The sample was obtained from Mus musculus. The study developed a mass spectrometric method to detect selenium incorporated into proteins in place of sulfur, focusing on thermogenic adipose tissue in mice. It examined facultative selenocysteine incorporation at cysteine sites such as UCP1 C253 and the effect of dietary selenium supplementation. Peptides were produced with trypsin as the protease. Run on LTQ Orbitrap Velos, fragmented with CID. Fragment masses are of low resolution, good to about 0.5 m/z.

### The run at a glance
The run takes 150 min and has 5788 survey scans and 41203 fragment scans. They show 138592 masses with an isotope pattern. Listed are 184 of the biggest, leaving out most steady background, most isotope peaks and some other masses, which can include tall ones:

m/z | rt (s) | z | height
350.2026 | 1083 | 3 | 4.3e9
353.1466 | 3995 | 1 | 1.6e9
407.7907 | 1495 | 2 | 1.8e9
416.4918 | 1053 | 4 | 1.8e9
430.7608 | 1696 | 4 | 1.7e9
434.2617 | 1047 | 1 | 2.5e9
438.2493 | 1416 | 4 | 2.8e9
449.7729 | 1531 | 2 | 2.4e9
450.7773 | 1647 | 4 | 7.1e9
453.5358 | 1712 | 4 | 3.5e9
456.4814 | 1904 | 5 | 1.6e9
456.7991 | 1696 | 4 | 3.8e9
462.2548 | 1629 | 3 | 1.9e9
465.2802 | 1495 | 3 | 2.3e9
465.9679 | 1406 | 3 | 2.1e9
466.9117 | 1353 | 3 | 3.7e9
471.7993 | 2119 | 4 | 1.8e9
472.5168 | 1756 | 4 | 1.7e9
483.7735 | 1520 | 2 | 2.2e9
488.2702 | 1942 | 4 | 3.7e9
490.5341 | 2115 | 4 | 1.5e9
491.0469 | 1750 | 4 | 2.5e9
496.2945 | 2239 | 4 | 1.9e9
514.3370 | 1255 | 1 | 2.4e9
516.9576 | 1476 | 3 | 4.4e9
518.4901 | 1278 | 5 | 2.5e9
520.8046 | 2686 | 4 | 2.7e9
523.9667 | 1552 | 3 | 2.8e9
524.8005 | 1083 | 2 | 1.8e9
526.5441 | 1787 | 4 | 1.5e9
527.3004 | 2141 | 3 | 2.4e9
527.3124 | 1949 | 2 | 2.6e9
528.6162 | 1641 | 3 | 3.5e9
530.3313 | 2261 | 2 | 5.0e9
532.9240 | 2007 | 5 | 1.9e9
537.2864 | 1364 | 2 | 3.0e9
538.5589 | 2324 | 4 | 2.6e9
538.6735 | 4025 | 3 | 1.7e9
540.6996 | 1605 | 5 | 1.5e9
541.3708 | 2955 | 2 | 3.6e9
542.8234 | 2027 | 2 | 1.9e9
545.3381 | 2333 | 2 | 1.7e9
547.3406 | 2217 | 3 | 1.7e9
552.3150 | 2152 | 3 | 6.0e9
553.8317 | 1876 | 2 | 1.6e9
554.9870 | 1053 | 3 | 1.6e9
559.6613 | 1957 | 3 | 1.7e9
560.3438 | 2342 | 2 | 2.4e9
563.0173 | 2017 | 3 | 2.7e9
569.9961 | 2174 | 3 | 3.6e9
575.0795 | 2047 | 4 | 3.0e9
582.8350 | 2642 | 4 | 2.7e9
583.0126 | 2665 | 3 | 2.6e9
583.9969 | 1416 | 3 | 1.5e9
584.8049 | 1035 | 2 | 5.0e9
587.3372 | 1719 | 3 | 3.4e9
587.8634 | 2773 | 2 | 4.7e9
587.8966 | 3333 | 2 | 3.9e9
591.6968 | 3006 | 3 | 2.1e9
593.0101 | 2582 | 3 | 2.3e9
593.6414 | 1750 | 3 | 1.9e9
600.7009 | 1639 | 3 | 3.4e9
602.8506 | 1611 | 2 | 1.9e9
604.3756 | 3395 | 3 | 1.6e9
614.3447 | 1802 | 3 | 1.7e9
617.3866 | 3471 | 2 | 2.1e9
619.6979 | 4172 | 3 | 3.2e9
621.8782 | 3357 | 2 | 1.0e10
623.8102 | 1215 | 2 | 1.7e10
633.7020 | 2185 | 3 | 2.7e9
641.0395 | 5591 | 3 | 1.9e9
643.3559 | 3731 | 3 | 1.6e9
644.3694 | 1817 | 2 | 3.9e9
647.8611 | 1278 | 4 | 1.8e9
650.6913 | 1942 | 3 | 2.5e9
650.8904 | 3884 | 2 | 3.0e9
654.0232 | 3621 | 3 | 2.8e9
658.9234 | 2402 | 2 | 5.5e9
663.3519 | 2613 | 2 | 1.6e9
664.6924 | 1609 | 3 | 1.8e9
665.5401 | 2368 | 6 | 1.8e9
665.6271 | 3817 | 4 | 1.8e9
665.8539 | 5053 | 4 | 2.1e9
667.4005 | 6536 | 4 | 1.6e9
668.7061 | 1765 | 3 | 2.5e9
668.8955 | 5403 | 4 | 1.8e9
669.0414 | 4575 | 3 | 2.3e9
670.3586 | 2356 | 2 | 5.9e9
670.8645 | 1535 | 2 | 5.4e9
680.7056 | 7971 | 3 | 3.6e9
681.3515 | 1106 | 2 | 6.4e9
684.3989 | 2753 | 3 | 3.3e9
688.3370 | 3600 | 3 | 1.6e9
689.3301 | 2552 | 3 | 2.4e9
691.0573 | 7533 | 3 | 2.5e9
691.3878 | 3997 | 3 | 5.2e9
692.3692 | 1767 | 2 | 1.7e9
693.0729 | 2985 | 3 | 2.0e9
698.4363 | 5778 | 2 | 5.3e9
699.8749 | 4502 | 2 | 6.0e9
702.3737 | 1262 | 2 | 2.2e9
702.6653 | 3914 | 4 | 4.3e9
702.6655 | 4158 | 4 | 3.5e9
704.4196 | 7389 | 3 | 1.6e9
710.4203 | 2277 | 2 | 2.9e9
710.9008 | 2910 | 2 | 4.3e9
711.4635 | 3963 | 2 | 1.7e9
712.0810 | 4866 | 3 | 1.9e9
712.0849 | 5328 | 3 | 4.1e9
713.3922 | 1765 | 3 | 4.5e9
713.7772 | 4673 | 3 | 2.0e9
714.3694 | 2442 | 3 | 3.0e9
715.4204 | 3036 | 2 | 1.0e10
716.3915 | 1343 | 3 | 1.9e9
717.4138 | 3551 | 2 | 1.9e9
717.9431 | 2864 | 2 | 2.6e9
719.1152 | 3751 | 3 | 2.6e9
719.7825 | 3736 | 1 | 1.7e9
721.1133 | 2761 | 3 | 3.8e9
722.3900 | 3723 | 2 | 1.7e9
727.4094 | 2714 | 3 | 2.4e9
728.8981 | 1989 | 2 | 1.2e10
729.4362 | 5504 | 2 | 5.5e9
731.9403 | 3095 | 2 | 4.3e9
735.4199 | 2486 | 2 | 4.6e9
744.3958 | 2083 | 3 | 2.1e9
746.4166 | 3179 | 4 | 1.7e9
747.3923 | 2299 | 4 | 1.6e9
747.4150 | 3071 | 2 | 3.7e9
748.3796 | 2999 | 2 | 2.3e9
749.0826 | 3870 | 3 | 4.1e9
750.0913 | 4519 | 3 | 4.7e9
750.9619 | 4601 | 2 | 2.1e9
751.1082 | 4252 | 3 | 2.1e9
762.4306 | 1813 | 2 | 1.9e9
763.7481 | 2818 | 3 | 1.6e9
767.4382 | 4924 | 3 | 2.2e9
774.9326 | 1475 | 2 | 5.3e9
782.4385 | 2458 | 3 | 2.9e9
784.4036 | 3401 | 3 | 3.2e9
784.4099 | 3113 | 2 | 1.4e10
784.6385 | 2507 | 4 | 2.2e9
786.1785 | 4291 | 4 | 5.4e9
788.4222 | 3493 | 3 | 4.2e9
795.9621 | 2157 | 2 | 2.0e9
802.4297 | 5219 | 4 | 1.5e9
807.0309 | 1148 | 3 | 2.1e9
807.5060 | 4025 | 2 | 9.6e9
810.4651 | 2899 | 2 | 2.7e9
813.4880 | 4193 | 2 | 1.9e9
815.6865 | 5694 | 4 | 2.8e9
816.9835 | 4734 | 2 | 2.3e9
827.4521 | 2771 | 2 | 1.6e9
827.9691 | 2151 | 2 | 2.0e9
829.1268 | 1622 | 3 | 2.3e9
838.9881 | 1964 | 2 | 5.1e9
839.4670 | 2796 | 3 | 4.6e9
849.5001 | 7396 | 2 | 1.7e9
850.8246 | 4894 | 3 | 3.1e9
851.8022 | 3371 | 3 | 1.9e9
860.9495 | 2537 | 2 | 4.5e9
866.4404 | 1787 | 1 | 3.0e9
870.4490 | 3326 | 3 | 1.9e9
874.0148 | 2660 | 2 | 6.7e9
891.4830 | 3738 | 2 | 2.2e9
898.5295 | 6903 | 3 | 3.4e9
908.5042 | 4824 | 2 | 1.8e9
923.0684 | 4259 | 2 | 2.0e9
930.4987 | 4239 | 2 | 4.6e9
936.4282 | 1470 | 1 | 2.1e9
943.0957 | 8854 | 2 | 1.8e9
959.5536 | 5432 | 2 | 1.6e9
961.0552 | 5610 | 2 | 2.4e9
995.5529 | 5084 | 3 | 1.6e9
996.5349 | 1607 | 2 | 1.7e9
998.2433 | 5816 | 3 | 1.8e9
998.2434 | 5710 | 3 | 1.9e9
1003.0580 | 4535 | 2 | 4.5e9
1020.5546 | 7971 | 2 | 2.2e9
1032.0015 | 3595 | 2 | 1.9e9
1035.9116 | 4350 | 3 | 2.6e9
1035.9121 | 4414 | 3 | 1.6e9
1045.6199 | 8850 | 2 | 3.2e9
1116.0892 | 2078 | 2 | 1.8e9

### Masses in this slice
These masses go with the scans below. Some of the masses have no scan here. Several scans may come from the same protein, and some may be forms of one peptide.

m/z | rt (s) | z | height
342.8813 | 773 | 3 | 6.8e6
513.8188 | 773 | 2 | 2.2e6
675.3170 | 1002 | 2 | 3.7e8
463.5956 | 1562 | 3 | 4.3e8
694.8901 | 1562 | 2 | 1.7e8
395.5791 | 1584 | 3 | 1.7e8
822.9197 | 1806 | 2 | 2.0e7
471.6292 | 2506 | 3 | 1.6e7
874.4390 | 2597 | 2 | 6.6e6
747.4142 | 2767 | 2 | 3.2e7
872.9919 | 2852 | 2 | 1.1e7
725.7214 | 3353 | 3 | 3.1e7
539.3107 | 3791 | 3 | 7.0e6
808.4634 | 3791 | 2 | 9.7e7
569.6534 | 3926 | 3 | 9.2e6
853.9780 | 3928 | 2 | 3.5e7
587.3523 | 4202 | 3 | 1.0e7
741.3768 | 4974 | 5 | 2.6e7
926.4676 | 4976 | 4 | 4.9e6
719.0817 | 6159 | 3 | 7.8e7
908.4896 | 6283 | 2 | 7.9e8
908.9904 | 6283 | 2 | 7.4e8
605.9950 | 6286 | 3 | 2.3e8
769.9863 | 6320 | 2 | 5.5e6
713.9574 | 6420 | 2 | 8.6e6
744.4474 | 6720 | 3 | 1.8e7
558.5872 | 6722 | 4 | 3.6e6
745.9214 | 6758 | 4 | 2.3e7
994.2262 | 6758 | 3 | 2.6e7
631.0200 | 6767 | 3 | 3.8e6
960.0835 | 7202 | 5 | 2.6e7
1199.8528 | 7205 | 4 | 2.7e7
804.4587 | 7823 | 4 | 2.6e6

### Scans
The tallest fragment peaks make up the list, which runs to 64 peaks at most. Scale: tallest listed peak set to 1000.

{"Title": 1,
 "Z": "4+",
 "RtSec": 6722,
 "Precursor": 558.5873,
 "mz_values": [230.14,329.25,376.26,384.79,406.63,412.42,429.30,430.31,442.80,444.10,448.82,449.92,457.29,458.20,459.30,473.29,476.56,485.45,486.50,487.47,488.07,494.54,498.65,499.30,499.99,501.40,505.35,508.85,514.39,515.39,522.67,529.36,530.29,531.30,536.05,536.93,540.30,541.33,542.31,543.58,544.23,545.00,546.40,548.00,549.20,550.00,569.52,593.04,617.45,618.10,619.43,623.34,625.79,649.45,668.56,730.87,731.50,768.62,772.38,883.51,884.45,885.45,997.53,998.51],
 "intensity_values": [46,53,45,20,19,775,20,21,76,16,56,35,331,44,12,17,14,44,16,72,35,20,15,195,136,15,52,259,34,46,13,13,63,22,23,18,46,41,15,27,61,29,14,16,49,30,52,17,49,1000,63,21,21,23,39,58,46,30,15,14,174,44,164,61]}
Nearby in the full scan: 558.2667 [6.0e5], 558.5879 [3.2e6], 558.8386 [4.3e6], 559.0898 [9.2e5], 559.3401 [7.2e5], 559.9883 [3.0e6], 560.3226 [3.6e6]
Annotation: 376.26 -> y1; 505.35 -> y2; 618.10 -> y3; 430.31 -> a2
ID: [+229.1629]-DLAGALDEK[+229.1629]ELIEK[+229.1629]
Confidence: 99%

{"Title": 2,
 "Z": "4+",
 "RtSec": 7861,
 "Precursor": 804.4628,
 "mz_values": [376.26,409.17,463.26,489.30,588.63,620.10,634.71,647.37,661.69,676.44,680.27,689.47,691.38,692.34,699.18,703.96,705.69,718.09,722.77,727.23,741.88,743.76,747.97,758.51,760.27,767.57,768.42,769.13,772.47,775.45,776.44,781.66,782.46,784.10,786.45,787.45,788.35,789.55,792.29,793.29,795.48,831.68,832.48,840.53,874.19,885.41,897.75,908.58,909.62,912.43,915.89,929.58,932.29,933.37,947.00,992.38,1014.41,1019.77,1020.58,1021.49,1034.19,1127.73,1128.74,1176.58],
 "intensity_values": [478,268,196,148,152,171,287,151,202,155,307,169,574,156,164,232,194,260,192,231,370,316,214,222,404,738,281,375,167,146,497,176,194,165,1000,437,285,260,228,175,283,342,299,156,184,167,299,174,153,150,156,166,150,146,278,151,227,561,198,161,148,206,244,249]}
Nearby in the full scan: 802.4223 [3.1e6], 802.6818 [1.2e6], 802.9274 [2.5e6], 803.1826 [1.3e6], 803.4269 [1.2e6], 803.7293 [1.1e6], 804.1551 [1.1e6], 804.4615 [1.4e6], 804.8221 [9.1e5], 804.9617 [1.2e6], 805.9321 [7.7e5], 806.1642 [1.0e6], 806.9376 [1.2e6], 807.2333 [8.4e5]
Annotation: 376.26 -> y1; 1176.58 -> y8; 932.29 -> y12++; 727.23 -> b11++; 776.44 -> b12++; 1019.77 -> b14++; 767.57 -> b12-H2O++ or y9++
ID: [+229.1629]-DVPVGSIIC[+125.0477]ITVEK[+229.1629]PQDIEAFK[+229.1629] as its M+1 isotope
Confidence: 65%

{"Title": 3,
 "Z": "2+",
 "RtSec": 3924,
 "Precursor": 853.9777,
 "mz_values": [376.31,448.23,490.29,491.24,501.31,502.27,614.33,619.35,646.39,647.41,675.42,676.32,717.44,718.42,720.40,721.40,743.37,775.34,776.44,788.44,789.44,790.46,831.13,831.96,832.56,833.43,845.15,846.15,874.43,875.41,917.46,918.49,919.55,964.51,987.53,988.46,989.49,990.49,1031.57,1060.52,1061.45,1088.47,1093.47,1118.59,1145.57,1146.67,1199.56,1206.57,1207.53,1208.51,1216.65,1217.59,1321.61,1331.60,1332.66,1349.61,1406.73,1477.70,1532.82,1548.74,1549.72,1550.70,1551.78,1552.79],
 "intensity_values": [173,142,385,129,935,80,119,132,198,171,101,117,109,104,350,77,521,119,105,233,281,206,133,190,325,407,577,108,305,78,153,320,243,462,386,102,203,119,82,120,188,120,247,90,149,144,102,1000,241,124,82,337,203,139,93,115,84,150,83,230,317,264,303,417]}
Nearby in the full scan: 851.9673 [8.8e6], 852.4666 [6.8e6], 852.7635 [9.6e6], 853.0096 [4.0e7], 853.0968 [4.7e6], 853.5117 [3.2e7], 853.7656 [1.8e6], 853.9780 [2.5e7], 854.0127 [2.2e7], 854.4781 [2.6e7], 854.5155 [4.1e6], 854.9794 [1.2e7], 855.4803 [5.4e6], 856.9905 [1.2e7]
Annotation: 376.31 -> y1; 490.29 -> y2; 619.35 -> y3; 720.40 -> y4; 833.43 -> y5; 964.51 -> y6; 1093.47 -> y7; 1206.57 -> y8; 1321.61 -> y9; 501.31 -> b3; 614.33 -> b4; 743.37 -> b5; 874.43 -> b6; 987.53 -> b7; 1088.47 -> b8; 1217.59 -> b9; 1331.60 -> b10; 1199.56 -> b9-H2O; 1060.52 -> a8; 845.15 -> parent-H2O++; 491.24 -> y2 13C; 502.27 -> b3 13C; 721.40 -> y4 13C; 875.41 -> b6 13C; 988.46 -> b7 13C; 1207.53 -> y8 13C; 1332.66 -> b10 13C
ID: [+229.1629]-GVDLEMLTENK[+229.1629]
Confidence: 99%

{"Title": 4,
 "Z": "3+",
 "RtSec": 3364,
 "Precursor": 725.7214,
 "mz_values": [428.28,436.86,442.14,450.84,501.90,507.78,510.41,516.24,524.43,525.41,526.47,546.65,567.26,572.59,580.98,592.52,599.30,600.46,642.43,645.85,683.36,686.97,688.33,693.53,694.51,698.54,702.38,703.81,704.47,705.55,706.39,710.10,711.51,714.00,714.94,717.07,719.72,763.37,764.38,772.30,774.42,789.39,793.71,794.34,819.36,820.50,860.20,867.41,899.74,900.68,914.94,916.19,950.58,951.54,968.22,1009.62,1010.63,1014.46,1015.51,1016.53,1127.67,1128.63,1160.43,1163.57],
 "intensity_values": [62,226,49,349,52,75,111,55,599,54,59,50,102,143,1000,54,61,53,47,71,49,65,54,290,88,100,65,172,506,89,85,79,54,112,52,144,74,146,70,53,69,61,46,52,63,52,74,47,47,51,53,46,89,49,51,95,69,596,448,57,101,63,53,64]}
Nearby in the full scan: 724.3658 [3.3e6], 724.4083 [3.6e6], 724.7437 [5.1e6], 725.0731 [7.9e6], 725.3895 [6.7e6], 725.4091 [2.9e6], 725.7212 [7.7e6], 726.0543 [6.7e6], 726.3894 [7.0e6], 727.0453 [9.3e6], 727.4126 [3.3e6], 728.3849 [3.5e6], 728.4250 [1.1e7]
Annotation: 442.14 -> y4; 702.38 -> y6; 789.39 -> y7; 1014.46 -> y10; 507.78 -> y10++; 1127.67 -> y11; 450.84 -> b6++; 524.43 -> b7++; 1160.43 -> b8; 580.98 -> b8++; 693.53 -> b11++; 763.37 -> b5 or y14++; 1015.51 -> y10 13C; 1128.63 -> y11 13C
ID: [+229.1629]-TFGNNHFLPGASLM[+15.9949]GPLR as its M+1 isotope
Confidence: 95%

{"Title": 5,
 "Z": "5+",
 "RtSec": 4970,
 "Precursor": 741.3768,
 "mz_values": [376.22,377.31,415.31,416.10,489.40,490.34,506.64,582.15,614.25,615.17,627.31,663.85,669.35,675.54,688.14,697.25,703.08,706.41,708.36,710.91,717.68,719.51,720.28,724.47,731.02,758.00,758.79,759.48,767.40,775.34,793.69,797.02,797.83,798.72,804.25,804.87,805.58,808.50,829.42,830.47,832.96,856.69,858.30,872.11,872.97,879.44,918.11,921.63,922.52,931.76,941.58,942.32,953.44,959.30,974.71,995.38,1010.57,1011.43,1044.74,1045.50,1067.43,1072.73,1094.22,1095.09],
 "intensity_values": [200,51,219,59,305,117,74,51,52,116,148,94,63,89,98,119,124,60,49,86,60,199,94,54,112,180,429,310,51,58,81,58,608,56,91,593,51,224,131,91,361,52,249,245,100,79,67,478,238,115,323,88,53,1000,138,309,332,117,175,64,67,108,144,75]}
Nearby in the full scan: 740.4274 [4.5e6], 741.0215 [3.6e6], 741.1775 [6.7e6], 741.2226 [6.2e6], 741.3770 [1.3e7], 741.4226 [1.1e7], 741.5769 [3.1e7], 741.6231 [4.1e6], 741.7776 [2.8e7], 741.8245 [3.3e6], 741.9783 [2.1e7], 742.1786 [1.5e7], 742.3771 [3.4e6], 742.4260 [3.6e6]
Annotation: 376.22 -> y1; 489.40 -> y2; 675.54 -> y3; 829.42 -> y5; 415.31 -> y5++; 758.79 -> y11++; 858.30 -> y13++; 931.76 -> y14++; 697.25 -> y16+++; 708.36 -> b4; 703.08 -> b9++; 872.11 -> b12++; 921.63 -> b13++; 995.38 -> b14++; 1044.74 -> b15++; 1094.22 -> b16++; 377.31 -> y1 13C; 490.34 -> y2 13C
ID: [+229.1629]-YEADEWDHEPLQVFVVPHSHNDPGWLK[+229.1629]
Confidence: 90%

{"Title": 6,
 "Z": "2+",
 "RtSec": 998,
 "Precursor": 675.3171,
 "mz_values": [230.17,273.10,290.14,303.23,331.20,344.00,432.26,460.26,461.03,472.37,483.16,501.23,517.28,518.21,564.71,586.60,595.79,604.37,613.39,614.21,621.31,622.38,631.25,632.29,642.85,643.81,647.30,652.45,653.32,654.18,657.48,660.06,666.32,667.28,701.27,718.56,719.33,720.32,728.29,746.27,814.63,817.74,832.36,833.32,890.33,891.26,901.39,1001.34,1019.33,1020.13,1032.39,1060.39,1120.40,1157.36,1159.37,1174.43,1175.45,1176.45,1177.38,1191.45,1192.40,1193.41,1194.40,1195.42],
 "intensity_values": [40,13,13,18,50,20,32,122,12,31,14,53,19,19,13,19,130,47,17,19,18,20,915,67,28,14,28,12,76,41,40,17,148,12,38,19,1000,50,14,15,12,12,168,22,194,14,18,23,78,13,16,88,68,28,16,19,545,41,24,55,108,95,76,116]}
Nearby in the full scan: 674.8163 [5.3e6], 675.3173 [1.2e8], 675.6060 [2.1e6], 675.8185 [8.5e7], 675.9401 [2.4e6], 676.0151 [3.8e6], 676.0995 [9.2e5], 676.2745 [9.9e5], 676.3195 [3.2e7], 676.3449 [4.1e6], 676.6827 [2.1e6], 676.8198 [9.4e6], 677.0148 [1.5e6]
Annotation: 290.14 -> y2; 631.25 -> y4; 890.33 -> y7; 1019.33 -> y8; 331.20 -> b1; 460.26 -> b2; 604.37 -> b4; 719.33 -> b5; 832.36 -> b6; 1060.39 -> b7; 1175.45 -> b8; 1001.34 -> y8-H2O; 701.27 -> b5-H2O; 1157.36 -> b8-H2O; 432.26 -> a2; 666.32 -> parent-H2O++; 632.29 -> y4 13C; 720.32 -> b5 13C; 891.26 -> y7 13C; 1176.45 -> b8 13C
ID: [+229.1629]-TEGSDLC[+125.0477]DR
Confidence: 99%

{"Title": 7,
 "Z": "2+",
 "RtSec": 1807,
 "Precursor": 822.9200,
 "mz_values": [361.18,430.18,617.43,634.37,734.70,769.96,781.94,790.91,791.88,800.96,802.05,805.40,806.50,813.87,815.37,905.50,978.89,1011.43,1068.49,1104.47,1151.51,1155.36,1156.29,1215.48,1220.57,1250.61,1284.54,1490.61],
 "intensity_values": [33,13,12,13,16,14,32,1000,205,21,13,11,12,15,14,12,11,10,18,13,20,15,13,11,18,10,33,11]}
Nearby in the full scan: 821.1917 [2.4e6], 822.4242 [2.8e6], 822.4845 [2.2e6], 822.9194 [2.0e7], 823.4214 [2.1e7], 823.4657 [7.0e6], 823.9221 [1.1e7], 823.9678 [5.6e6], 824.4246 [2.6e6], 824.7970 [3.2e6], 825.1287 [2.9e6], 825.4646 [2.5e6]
Annotation: 361.18 -> y2; 430.18 -> b2; 1011.43 -> b7; 1284.54 -> b10
ID: [+229.1629]-TVM[+15.9949]YTAVGSEWR
Confidence: 90%

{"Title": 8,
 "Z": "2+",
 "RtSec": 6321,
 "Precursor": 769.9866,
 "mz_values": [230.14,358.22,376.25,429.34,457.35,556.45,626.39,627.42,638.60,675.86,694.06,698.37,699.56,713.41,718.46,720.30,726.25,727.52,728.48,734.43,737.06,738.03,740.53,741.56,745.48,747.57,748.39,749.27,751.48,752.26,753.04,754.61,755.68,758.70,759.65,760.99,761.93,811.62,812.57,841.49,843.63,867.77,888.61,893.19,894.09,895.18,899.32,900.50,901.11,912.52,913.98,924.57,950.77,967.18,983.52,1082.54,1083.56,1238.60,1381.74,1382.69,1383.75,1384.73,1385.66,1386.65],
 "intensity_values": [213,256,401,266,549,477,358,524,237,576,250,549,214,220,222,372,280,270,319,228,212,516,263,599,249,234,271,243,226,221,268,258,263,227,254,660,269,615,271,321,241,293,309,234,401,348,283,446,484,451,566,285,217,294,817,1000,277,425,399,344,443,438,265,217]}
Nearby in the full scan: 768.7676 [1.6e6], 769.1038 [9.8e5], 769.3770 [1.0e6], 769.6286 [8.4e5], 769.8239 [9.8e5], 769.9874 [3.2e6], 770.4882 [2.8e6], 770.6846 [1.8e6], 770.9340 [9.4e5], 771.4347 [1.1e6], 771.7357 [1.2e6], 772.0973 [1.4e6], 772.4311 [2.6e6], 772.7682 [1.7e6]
Annotation: 728.48 -> y6; 841.49 -> y7; 912.52 -> y8; 983.52 -> y9; 1082.54 -> y10; 1238.60 -> y12; 358.22 -> b2; 457.35 -> b3; 556.45 -> b4; 627.42 -> b5; 698.37 -> b6; 811.62 -> b7; 924.57 -> b8; 429.34 -> a3; 760.99 -> parent-H2O++; 699.56 -> b6 13C; 812.57 -> b7 13C; 1083.56 -> y10 13C
ID: [+229.1629]-AGVVAALLNVNLR
Confidence: 99%

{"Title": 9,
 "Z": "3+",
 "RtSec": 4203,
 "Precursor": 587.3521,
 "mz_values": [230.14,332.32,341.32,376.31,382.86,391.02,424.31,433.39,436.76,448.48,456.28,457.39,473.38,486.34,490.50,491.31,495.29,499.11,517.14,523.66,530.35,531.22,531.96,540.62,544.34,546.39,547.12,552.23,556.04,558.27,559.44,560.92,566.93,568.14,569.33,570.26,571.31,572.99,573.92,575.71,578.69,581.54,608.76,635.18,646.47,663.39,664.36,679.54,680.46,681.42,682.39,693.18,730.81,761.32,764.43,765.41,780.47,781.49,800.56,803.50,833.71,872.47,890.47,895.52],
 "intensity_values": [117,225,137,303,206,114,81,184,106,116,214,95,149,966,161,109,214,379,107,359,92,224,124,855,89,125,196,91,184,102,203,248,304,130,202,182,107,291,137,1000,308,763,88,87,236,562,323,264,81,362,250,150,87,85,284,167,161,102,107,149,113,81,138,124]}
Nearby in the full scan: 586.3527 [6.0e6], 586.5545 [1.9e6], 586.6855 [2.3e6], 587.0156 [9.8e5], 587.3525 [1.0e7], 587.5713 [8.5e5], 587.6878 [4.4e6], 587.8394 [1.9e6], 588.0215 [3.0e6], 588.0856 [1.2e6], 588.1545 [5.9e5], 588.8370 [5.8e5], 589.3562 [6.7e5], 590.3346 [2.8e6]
Annotation: 376.31 -> y1; 663.39 -> y4; 764.43 -> y5; 382.86 -> y5++; 433.39 -> y6++; 540.62 -> y8++; 456.28 -> b2; 681.42 -> b4; 780.47 -> b5; 895.52 -> b6; 448.48 -> b6++; 499.11 -> b7++; 581.54 -> parent-H2O+++; 765.41 -> y5 13C; 781.49 -> b5 13C
ID: [+229.1629]-LLPQVDTTGT[-18.0106]FK[+229.1629]
Confidence: 80%
Runners-up: [+229.1629]-LLPQVDTT[-18.0106]GTFK[+229.1629] 5%

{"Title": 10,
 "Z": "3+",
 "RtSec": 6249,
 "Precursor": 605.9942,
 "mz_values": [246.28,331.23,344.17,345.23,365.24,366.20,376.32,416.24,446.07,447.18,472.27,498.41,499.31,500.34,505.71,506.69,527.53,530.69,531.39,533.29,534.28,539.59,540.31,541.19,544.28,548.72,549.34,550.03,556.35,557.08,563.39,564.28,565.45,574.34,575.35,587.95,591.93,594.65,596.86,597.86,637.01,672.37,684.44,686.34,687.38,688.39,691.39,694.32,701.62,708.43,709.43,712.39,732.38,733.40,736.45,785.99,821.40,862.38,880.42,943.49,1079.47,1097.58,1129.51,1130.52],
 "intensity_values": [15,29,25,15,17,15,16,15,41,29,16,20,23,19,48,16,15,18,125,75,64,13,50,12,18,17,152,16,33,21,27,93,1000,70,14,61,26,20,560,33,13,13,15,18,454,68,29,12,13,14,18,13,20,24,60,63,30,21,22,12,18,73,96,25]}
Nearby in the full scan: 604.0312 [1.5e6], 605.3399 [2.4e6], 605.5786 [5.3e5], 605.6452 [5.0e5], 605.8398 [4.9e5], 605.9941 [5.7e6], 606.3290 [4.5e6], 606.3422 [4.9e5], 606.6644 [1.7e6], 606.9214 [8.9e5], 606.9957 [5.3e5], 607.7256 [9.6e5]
Annotation: 691.39 -> y6; 1129.51 -> y9; 565.45 -> y9++; 574.34 -> b4; 687.38 -> b5; 563.39 -> b8++; 736.45 -> b11++; 785.99 -> b12++; 821.40 -> b13++; 575.35 -> b4 13C; 688.39 -> b5 13C; 1130.52 -> y9 13C
ID: [+229.1629]-AGDTIPC[+125.0477]IFQAVAR
Confidence: 99%

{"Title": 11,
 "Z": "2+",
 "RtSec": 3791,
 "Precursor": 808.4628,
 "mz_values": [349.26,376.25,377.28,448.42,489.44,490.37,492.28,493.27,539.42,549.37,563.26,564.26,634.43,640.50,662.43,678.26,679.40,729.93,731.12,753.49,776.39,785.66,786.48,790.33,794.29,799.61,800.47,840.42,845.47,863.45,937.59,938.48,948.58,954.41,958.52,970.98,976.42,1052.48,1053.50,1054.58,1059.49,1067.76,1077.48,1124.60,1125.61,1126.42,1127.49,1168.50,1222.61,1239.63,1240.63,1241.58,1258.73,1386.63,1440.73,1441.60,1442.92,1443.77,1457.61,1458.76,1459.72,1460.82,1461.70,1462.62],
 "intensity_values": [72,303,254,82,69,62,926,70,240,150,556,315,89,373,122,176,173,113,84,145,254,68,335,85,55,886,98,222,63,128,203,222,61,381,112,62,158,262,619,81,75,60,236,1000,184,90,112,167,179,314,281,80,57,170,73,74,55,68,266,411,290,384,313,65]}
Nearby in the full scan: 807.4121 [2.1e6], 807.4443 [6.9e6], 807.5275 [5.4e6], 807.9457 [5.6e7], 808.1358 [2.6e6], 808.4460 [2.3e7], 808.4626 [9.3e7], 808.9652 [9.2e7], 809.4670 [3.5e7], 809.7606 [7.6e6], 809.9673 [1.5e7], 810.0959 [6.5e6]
Annotation: 376.25 -> y1; 539.42 -> y2; 640.50 -> y3; 753.49 -> y4; 840.42 -> y5; 954.41 -> y6; 1067.76 -> y7; 1124.60 -> y8; 563.26 -> y8++; 1239.63 -> y9; 492.28 -> b2; 549.37 -> b3; 662.43 -> b4; 776.39 -> b5; 863.45 -> b6; 976.42 -> b7; 1077.48 -> b8; 1240.63 -> b9; 937.59 -> y6-NH3; 845.47 -> b6-H2O; 958.52 -> b7-H2O; 1059.49 -> b8-H2O; 349.26 -> a1; 634.43 -> a4; 948.58 -> a7; 1222.61 -> b9-H2O or y9-NH3; 799.61 -> parent-H2O++; 493.27 -> b2 13C; 1125.61 -> y8 13C; 1241.58 -> b9 13C
ID: [+229.1629]-FDGLNSLTYK[+229.1629]
Confidence: 99%

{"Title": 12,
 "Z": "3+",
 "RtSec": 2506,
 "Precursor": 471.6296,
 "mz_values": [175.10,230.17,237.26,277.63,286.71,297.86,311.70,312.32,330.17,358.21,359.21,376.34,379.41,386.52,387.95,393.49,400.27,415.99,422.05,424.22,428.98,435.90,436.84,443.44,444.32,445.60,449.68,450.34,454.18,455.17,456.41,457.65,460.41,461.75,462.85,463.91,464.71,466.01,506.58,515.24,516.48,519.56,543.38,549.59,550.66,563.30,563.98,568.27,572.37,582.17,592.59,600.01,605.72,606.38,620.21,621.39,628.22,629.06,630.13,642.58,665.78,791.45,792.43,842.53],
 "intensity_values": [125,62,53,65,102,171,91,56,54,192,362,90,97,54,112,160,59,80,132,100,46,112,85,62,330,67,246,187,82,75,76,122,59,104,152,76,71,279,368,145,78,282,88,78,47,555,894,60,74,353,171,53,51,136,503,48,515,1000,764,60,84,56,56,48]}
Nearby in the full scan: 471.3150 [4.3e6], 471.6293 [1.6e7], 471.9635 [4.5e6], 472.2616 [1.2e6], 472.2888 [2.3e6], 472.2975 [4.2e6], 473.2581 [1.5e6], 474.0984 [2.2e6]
Annotation: 175.10 -> y1; 444.32 -> y3; 642.58 -> y5; 842.53 -> y7; 422.05 -> y7++; 450.34 -> y8++; 358.21 -> b1; 386.52 -> b5++; 563.30 -> b8++; 620.21 -> b9++; 543.38 -> a3
ID: [+229.1629]-QRGSITPRIR
Confidence: 75%

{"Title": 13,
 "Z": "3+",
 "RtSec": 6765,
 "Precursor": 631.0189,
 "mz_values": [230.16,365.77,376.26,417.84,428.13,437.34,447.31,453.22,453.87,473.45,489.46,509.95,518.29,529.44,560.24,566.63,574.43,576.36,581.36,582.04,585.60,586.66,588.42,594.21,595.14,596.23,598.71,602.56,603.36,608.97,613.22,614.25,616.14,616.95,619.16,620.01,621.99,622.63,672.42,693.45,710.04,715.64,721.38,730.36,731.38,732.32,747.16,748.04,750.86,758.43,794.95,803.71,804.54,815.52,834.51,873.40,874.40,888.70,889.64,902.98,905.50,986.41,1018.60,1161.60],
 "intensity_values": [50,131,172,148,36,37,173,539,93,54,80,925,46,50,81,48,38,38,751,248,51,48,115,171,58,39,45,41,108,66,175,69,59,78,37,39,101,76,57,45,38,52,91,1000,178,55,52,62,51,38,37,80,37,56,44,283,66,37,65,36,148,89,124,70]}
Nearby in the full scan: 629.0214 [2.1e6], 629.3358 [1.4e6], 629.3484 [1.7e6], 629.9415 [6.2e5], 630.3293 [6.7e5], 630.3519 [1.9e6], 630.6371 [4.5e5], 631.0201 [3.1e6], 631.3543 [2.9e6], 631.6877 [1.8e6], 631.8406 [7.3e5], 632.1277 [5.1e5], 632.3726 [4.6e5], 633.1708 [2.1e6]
Annotation: 730.36 -> y6; 365.77 -> y6++; 873.40 -> y7; 437.34 -> y7++; 986.41 -> y8; 529.44 -> y9++; 721.38 -> b5; 834.51 -> b6; 417.84 -> b6++; 905.50 -> b7; 453.22 -> b7++; 1018.60 -> b8; 509.95 -> b8++; 1161.60 -> b9; 581.36 -> b9++; 750.86 -> b12++; 815.52 -> b13++; 447.31 -> a3; 731.38 -> y6 13C; 874.40 -> y7 13C
ID: [+229.1629]-ASSFVLALE[+14.0157]PELESR
Confidence: 40%

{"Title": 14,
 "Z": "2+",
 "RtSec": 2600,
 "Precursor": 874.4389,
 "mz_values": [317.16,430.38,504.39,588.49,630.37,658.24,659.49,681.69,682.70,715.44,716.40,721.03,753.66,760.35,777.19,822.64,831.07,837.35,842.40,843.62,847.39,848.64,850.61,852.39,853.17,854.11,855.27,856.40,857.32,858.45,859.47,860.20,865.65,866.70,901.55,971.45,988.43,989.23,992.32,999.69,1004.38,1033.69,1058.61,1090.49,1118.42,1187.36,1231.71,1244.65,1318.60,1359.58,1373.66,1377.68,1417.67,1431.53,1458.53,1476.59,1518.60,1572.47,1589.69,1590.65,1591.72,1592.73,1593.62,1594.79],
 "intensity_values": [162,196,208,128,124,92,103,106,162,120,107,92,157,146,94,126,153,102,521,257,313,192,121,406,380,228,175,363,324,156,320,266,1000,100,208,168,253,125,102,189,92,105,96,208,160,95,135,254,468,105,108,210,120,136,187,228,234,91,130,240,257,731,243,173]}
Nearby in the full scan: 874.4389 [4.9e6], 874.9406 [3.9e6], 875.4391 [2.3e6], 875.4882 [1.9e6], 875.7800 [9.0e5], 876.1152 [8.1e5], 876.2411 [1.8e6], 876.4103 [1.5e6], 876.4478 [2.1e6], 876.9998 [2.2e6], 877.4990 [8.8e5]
Annotation: 760.35 -> y8; 847.39 -> y9; 1033.69 -> y10; 1090.49 -> y11; 1318.60 -> y12; 1431.53 -> y13; 317.16 -> b1; 430.38 -> b2; 658.24 -> b3; 715.44 -> b4; 901.55 -> b5; 988.43 -> b6; 1377.68 -> b11; 1476.59 -> b12; 1359.58 -> b11-H2O; 630.37 -> a3; 865.65 -> parent-H2O++; 989.23 -> b6 13C
ID: [+229.1629]-SLC[+125.0477]GWSSGSGTVPR
Confidence: 99%

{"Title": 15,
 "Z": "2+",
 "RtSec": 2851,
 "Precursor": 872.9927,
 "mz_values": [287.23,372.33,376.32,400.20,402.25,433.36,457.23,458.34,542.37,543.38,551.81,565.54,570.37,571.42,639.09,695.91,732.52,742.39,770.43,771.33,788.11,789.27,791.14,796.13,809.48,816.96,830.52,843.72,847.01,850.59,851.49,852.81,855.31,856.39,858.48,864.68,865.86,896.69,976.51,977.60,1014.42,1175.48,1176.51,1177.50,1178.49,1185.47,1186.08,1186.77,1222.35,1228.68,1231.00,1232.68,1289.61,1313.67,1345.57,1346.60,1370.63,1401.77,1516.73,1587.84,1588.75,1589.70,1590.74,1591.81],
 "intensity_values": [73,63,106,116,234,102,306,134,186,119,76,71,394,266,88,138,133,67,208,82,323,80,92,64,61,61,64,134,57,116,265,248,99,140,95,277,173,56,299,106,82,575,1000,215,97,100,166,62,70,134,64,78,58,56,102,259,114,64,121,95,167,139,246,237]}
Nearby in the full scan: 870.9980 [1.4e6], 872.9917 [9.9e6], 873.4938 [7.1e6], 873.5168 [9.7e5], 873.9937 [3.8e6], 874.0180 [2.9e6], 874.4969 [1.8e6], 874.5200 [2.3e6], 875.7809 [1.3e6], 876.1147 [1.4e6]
Annotation: 376.32 -> y1; 433.36 -> y2; 850.59 -> y6; 1175.48 -> y8; 1345.57 -> y10; 287.23 -> b1; 400.20 -> b2; 457.23 -> b3; 570.37 -> b4; 372.33 -> a2; 542.37 -> a4
ID: [+229.1629]-GIGLPC[+125.0477]STTQGK[+229.1629]
Confidence: 99%

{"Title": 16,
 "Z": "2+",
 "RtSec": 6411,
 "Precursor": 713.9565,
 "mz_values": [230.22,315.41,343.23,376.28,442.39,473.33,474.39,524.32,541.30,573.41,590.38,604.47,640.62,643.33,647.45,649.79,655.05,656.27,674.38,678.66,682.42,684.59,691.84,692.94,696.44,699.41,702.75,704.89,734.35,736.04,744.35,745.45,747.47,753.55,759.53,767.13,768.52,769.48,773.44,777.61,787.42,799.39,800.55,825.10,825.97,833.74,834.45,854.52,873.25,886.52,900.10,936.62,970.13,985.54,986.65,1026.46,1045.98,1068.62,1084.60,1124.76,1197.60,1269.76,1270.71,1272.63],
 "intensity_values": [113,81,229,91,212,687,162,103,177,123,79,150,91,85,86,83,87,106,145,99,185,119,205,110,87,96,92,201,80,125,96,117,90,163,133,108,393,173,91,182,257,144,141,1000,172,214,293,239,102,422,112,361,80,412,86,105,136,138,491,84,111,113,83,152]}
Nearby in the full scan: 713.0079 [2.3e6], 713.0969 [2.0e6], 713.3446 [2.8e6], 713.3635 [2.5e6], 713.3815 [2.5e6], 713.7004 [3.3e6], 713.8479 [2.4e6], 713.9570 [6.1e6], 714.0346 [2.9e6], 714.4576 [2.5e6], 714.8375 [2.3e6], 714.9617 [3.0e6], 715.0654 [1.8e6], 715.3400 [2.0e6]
Annotation: 541.30 -> y5; 753.55 -> y7; 854.52 -> y8; 985.54 -> y9; 1084.60 -> y10; 343.23 -> b1; 442.39 -> b2; 573.41 -> b3; 674.38 -> b4; 787.42 -> b5; 886.52 -> b6; 524.32 -> y5-NH3; 656.27 -> b4-H2O; 704.89 -> parent-H2O++; 986.65 -> y9 13C
ID: [+229.1629]-LVMTLVPVGLR
Confidence: 99%

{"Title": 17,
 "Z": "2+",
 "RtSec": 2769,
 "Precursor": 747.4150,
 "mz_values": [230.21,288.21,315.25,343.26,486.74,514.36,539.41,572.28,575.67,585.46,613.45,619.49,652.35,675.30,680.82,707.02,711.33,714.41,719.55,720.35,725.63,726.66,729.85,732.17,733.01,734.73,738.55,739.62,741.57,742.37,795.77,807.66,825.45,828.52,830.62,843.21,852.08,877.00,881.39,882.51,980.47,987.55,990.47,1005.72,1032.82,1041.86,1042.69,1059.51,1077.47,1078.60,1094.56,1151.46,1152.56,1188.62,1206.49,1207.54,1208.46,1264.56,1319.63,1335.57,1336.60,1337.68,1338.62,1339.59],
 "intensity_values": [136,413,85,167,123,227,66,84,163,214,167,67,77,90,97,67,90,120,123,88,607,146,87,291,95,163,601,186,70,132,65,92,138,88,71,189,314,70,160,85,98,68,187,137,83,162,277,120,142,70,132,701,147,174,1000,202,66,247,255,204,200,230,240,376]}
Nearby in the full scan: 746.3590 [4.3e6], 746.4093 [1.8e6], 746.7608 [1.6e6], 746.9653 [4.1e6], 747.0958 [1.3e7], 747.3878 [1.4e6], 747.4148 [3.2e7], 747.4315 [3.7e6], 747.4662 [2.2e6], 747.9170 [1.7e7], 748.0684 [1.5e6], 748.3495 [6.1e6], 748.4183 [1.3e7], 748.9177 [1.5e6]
Annotation: 288.21 -> y2; 881.39 -> y7; 980.47 -> y8; 1094.56 -> y9; 1151.46 -> y10; 343.26 -> b1; 514.36 -> b3; 613.45 -> b4; 742.37 -> b5; 990.47 -> b7; 1077.47 -> b8; 1206.49 -> b9; 1319.63 -> b10; 825.45 -> b6-H2O; 1059.51 -> b8-H2O; 1188.62 -> b9-H2O; 315.25 -> a1; 585.46 -> a4; 738.55 -> parent-H2O++; 882.51 -> y7 13C; 1078.60 -> b8 13C; 1152.56 -> y10 13C; 1207.54 -> b9 13C
ID: [+229.1629]-IGNVETFSEIR
Confidence: 99%

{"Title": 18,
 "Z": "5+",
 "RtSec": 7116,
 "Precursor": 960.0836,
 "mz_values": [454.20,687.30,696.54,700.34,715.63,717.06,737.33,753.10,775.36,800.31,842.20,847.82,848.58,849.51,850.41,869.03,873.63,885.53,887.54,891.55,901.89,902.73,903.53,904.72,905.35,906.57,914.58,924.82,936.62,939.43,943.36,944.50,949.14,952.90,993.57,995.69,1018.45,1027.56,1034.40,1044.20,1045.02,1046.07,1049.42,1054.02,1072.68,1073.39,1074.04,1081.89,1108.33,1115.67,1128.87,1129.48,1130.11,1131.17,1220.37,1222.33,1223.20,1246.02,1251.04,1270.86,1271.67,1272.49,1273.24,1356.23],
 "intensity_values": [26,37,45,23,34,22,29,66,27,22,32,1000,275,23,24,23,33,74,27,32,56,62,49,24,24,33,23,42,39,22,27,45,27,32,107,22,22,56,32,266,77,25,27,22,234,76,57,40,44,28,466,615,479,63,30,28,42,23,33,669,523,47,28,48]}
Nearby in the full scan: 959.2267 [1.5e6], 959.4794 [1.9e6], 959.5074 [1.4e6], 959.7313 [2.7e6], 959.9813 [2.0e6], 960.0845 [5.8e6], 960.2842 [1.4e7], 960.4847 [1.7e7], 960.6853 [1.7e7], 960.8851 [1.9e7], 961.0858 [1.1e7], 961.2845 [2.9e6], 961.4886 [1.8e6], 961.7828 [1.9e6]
Annotation: 1044.20 -> y19++; 1108.33 -> y20++; 1222.33 -> y21++; 1270.86 -> y22++; 847.82 -> y22+++; 687.30 -> b4; 1072.68 -> b16++; 1129.48 -> b17++
ID: [+229.1629]-VNEDTMEPLRDSEGLC[+125.0477]IPC[+125.0477]QPGEPGLLVGQINQQDPLRR
Confidence: 90%

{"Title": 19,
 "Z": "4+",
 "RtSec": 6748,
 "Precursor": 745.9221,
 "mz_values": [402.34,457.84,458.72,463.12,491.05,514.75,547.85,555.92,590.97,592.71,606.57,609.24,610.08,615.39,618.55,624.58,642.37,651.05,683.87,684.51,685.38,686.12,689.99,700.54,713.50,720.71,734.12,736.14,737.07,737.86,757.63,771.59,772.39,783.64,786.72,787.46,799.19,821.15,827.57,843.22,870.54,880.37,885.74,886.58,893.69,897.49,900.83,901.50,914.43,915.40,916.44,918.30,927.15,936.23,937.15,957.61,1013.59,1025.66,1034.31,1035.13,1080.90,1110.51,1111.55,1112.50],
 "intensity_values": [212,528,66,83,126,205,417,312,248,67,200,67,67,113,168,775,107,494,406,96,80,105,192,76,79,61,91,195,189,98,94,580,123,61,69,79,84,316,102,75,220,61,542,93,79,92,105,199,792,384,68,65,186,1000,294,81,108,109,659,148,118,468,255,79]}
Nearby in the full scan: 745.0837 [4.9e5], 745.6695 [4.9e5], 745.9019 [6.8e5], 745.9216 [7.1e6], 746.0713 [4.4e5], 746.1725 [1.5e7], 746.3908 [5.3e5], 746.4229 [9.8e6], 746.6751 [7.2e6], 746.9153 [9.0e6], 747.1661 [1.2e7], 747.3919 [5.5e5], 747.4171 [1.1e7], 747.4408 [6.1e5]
Annotation: 615.39 -> y5; 914.43 -> y8; 457.84 -> y8++; 1013.59 -> y9; 1110.51 -> y10; 555.92 -> y10++; 606.57 -> y11++; 720.71 -> y13++; 402.34 -> b3++; 700.54 -> b8++; 736.14 -> b9++; 771.59 -> b10++; 821.15 -> b11++; 885.74 -> b12++; 936.23 -> b13++; 1034.31 -> b15++; 713.50 -> y6-NH3; 897.49 -> y8-NH3; 927.15 -> b13-H2O++; 915.40 -> y8 13C; 1111.55 -> y10 13C
ID: [+229.1629]-K[+229.1629]TDPWSLLAAVETPVPSDLQAQR
Confidence: 99%

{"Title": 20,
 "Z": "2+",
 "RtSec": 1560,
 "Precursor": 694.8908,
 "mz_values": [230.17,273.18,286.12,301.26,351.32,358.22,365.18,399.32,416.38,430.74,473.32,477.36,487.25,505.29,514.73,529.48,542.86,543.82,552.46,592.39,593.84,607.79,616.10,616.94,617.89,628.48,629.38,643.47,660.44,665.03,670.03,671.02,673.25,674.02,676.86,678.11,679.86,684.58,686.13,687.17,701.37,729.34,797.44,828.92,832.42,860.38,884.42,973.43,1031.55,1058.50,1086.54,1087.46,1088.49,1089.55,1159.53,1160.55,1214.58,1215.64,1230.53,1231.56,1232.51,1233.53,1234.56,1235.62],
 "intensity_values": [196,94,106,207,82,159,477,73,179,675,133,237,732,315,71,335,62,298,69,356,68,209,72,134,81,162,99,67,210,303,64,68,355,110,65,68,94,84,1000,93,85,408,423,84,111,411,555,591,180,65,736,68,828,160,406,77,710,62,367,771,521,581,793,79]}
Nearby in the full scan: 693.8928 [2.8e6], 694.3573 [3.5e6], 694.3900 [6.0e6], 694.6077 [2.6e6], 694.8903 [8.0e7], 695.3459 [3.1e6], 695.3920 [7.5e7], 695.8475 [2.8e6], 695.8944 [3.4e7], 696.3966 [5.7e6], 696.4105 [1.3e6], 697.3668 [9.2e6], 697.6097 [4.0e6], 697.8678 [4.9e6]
Annotation: 416.38 -> y3; 529.48 -> y4; 660.44 -> y5; 797.44 -> y6; 884.42 -> y7; 1031.55 -> y8; 1088.49 -> y9; 301.26 -> b1; 358.22 -> b2; 505.29 -> b3; 592.39 -> b4; 729.34 -> b5; 365.18 -> b5++; 860.38 -> b6; 430.74 -> b6++; 973.43 -> b7; 1086.54 -> b8; 543.82 -> b8++; 1214.58 -> b9; 607.79 -> b9++; 286.12 -> y2-NH3; 273.18 -> a1; 477.36 -> a3; 701.37 -> a5; 832.42 -> a6; 1058.50 -> a8; 487.25 -> b3-H2O or b7++; 686.13 -> parent-H2O++; 1087.46 -> b8 13C; 1089.55 -> y9 13C; 1215.64 -> b9 13C
ID: [+229.1629]-AGFSHMLIQR
Confidence: 99%

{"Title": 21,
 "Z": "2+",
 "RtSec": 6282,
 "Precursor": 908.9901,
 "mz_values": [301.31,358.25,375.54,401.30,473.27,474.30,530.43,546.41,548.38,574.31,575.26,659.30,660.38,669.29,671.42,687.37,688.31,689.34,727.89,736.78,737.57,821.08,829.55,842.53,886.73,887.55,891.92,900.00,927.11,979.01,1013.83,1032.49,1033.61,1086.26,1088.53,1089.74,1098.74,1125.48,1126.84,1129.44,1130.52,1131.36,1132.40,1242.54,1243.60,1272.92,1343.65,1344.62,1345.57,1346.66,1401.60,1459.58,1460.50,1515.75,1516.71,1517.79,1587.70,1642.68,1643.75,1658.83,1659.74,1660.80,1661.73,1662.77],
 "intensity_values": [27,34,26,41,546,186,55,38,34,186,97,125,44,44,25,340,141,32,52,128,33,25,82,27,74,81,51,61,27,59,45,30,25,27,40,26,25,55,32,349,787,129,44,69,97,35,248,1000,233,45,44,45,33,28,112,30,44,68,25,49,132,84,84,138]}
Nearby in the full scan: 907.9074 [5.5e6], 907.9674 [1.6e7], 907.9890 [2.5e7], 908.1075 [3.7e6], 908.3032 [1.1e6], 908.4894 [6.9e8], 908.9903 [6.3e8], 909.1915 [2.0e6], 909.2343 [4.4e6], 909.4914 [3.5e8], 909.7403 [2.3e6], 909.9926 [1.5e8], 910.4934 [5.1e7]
Annotation: 1032.49 -> y8; 1129.44 -> y9; 1242.54 -> y10; 1343.65 -> y11; 1515.75 -> y13; 301.31 -> b1; 358.25 -> b2; 473.27 -> b3; 574.31 -> b4; 687.37 -> b5; 1125.48 -> b8; 669.29 -> b5-H2O; 546.41 -> a4; 659.30 -> a5; 474.30 -> b3 13C; 688.31 -> b5 13C; 1033.61 -> y8 13C
ID: [+229.1629]-AGDTIPC[+125.0477]IFQAVAR as its M+1 isotope
Confidence: 80%
Runners-up: [+229.1629]-AGDTIPC[+125.0477]IFQ[+0.9840]AVAR 20%

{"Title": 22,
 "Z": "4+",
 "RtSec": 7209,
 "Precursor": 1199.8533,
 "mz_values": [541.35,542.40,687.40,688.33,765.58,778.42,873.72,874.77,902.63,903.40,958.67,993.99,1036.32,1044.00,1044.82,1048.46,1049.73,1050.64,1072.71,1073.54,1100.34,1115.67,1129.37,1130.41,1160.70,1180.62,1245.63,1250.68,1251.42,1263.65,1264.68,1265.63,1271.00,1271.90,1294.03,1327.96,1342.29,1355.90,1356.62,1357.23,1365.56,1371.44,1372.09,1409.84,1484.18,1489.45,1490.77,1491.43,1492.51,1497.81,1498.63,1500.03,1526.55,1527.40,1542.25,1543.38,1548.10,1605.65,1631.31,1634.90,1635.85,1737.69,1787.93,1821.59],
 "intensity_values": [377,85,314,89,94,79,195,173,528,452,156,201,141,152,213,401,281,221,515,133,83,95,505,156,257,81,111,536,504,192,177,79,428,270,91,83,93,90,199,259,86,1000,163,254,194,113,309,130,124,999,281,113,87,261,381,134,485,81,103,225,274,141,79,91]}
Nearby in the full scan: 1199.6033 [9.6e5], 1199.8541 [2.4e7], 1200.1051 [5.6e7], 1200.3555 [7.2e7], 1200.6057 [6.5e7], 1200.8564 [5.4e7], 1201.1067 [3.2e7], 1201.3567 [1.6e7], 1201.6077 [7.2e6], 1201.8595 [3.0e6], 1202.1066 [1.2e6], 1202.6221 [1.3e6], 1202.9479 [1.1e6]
Same neutral mass as scan 18, at another charge, but 2 min later. Shared peaks include scan 18's b4, b16++, b17++, y19++ and y22++.
Annotation: 541.35 -> y4; 1044.00 -> y19++; 1271.00 -> y22++; 1497.81 -> y25++; 1526.55 -> y26++; 1180.62 -> y30+++; 687.40 -> b4; 1048.46 -> b7; 765.58 -> b11++; 873.72 -> b13++; 958.67 -> b15++; 1072.71 -> b16++; 1129.37 -> b17++; 1355.90 -> b20++; 1250.68 -> y32+++ or y10-NH3; 542.40 -> y4 13C; 688.33 -> b4 13C
ID: [+229.1629]-VNEDTMEPLRDSEGLC[+125.0477]IPC[+125.0477]QPGEPGLLVGQINQQDPLRR
Confidence: 90%

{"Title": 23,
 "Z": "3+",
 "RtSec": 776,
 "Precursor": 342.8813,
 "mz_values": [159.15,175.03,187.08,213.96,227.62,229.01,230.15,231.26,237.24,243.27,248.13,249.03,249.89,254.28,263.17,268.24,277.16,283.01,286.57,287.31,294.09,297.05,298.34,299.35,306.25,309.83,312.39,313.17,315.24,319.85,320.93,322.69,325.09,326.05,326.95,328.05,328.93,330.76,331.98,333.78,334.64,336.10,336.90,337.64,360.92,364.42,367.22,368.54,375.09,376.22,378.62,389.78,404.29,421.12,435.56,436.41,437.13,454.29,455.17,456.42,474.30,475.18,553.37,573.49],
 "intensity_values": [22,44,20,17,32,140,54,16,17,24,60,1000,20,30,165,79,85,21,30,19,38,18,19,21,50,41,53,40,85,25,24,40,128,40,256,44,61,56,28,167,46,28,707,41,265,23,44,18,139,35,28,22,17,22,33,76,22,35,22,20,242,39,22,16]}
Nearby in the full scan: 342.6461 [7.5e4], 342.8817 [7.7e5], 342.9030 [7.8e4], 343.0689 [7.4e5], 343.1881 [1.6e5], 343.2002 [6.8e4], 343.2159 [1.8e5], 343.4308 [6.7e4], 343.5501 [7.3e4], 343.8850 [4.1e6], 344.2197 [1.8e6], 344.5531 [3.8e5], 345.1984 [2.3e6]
Annotation: 175.03 -> y1; 375.09 -> y3; 474.30 -> y4; 367.22 -> b1; 454.29 -> b2; 553.37 -> b3; 277.16 -> b3++; 326.95 -> b4++; 336.90 -> parent-H2O+++; 376.22 -> y3 13C; 475.18 -> y4 13C
ID: [+229.1629]-HSVVSIR
Confidence: 90%

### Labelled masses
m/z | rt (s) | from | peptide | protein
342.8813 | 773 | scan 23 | [+229.1629]-HSVVSIR | Man2a1
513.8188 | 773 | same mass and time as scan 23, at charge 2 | [+229.1629]-HSVVSIR | Man2a1
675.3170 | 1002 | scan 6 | [+229.1629]-TEGSDLC[+125.0477]DR | Rpn1
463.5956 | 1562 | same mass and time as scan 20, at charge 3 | [+229.1629]-AGFSHMLIQR | Man2a1
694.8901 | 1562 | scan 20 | [+229.1629]-AGFSHMLIQR | Man2a1
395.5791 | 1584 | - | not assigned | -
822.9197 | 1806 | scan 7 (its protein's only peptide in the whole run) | [+229.1629]-TVM[+15.9949]YTAVGSEWR | Bcs1l (rests on one peptide)
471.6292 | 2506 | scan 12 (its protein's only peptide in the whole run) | [+229.1629]-QRGSITPRIR (uncertain) | Cux2, if the peptide is right (rests on one peptide)
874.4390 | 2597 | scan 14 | [+229.1629]-SLC[+125.0477]GWSSGSGTVPR | Dlat
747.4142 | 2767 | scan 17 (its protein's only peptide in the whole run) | [+229.1629]-IGNVETFSEIR | Tlr2 (rests on one peptide)
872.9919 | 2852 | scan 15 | [+229.1629]-GIGLPC[+125.0477]STTQGK[+229.1629] | Man2a1
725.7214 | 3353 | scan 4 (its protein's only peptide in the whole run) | [+229.1629]-TFGNNHFLPGASLM[+15.9949]GPLR as its M+1 isotope | Ugt1a6 (rests on one peptide)
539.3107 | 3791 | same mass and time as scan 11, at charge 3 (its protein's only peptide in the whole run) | [+229.1629]-FDGLNSLTYK[+229.1629] | B4galt1 (rests on one peptide)
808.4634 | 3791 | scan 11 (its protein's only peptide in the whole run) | [+229.1629]-FDGLNSLTYK[+229.1629] | B4galt1 (rests on one peptide)
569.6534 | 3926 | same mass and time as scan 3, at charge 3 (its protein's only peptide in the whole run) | [+229.1629]-GVDLEMLTENK[+229.1629] | Sash1 (rests on one peptide)
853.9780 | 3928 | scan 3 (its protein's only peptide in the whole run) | [+229.1629]-GVDLEMLTENK[+229.1629] | Sash1 (rests on one peptide)
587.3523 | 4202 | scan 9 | [+229.1629]-LLPQVDTTGT[-18.0106]FK[+229.1629] (site uncertain) | Slc27a1
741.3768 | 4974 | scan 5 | [+229.1629]-YEADEWDHEPLQVFVVPHSHNDPGWLK[+229.1629] | Man2a1
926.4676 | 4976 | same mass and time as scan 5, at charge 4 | [+229.1629]-YEADEWDHEPLQVFVVPHSHNDPGWLK[+229.1629] | Man2a1
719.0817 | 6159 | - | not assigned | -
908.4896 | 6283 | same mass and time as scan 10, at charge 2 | [+229.1629]-AGDTIPC[+125.0477]IFQAVAR | Slc27a1
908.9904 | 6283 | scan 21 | [+229.1629]-AGDTIPC[+125.0477]IFQAVAR as its M+1 isotope (uncertain) | Slc27a1
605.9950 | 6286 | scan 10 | [+229.1629]-AGDTIPC[+125.0477]IFQAVAR | Slc27a1
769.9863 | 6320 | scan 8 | [+229.1629]-AGVVAALLNVNLR | Slc27a1
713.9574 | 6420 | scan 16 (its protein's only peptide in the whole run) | [+229.1629]-LVMTLVPVGLR | Slc5a3 (rests on one peptide)
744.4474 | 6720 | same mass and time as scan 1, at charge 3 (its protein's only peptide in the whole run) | [+229.1629]-DLAGALDEK[+229.1629]ELIEK[+229.1629] | Arl8a (rests on one peptide)
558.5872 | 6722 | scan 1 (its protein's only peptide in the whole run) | [+229.1629]-DLAGALDEK[+229.1629]ELIEK[+229.1629] | Arl8a (rests on one peptide)
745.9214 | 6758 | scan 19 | [+229.1629]-K[+229.1629]TDPWSLLAAVETPVPSDLQAQR | Skic2
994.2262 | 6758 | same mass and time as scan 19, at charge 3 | [+229.1629]-K[+229.1629]TDPWSLLAAVETPVPSDLQAQR | Skic2
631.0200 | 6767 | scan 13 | [+229.1629]-ASSFVLALE[+14.0157]PELESR (only a guess) | Rpn1, if the peptide is right
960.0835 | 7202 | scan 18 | [+229.1629]-VNEDTMEPLRDSEGLC[+125.0477]IPC[+125.0477]QPGEPGLLVGQINQQDPLRR | Slc27a1
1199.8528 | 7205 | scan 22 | [+229.1629]-VNEDTMEPLRDSEGLC[+125.0477]IPC[+125.0477]QPGEPGLLVGQINQQDPLRR | Slc27a1
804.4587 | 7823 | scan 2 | [+229.1629]-DVPVGSIIC[+125.0477]ITVEK[+229.1629]PQDIEAFK[+229.1629] as its M+1 isotope (uncertain) | Dlat, if the peptide is right

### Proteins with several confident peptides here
- Scans 5, 15, 20 and 23: 4 peptides of Alpha-mannosidase 2 (Man2a1, P27046). These scans cover residues 155-181, 303-312, 661-667 and 1087-1098 of its 1150 residues.
- Scans 8, 9, 10, 18, 21 and 22: 4 peptides of Long-chain fatty acid transport protein 1 (Slc27a1, Q60714). These scans cover residues 74-87, 151-163, 424-462 and 587-598 of its 646 residues.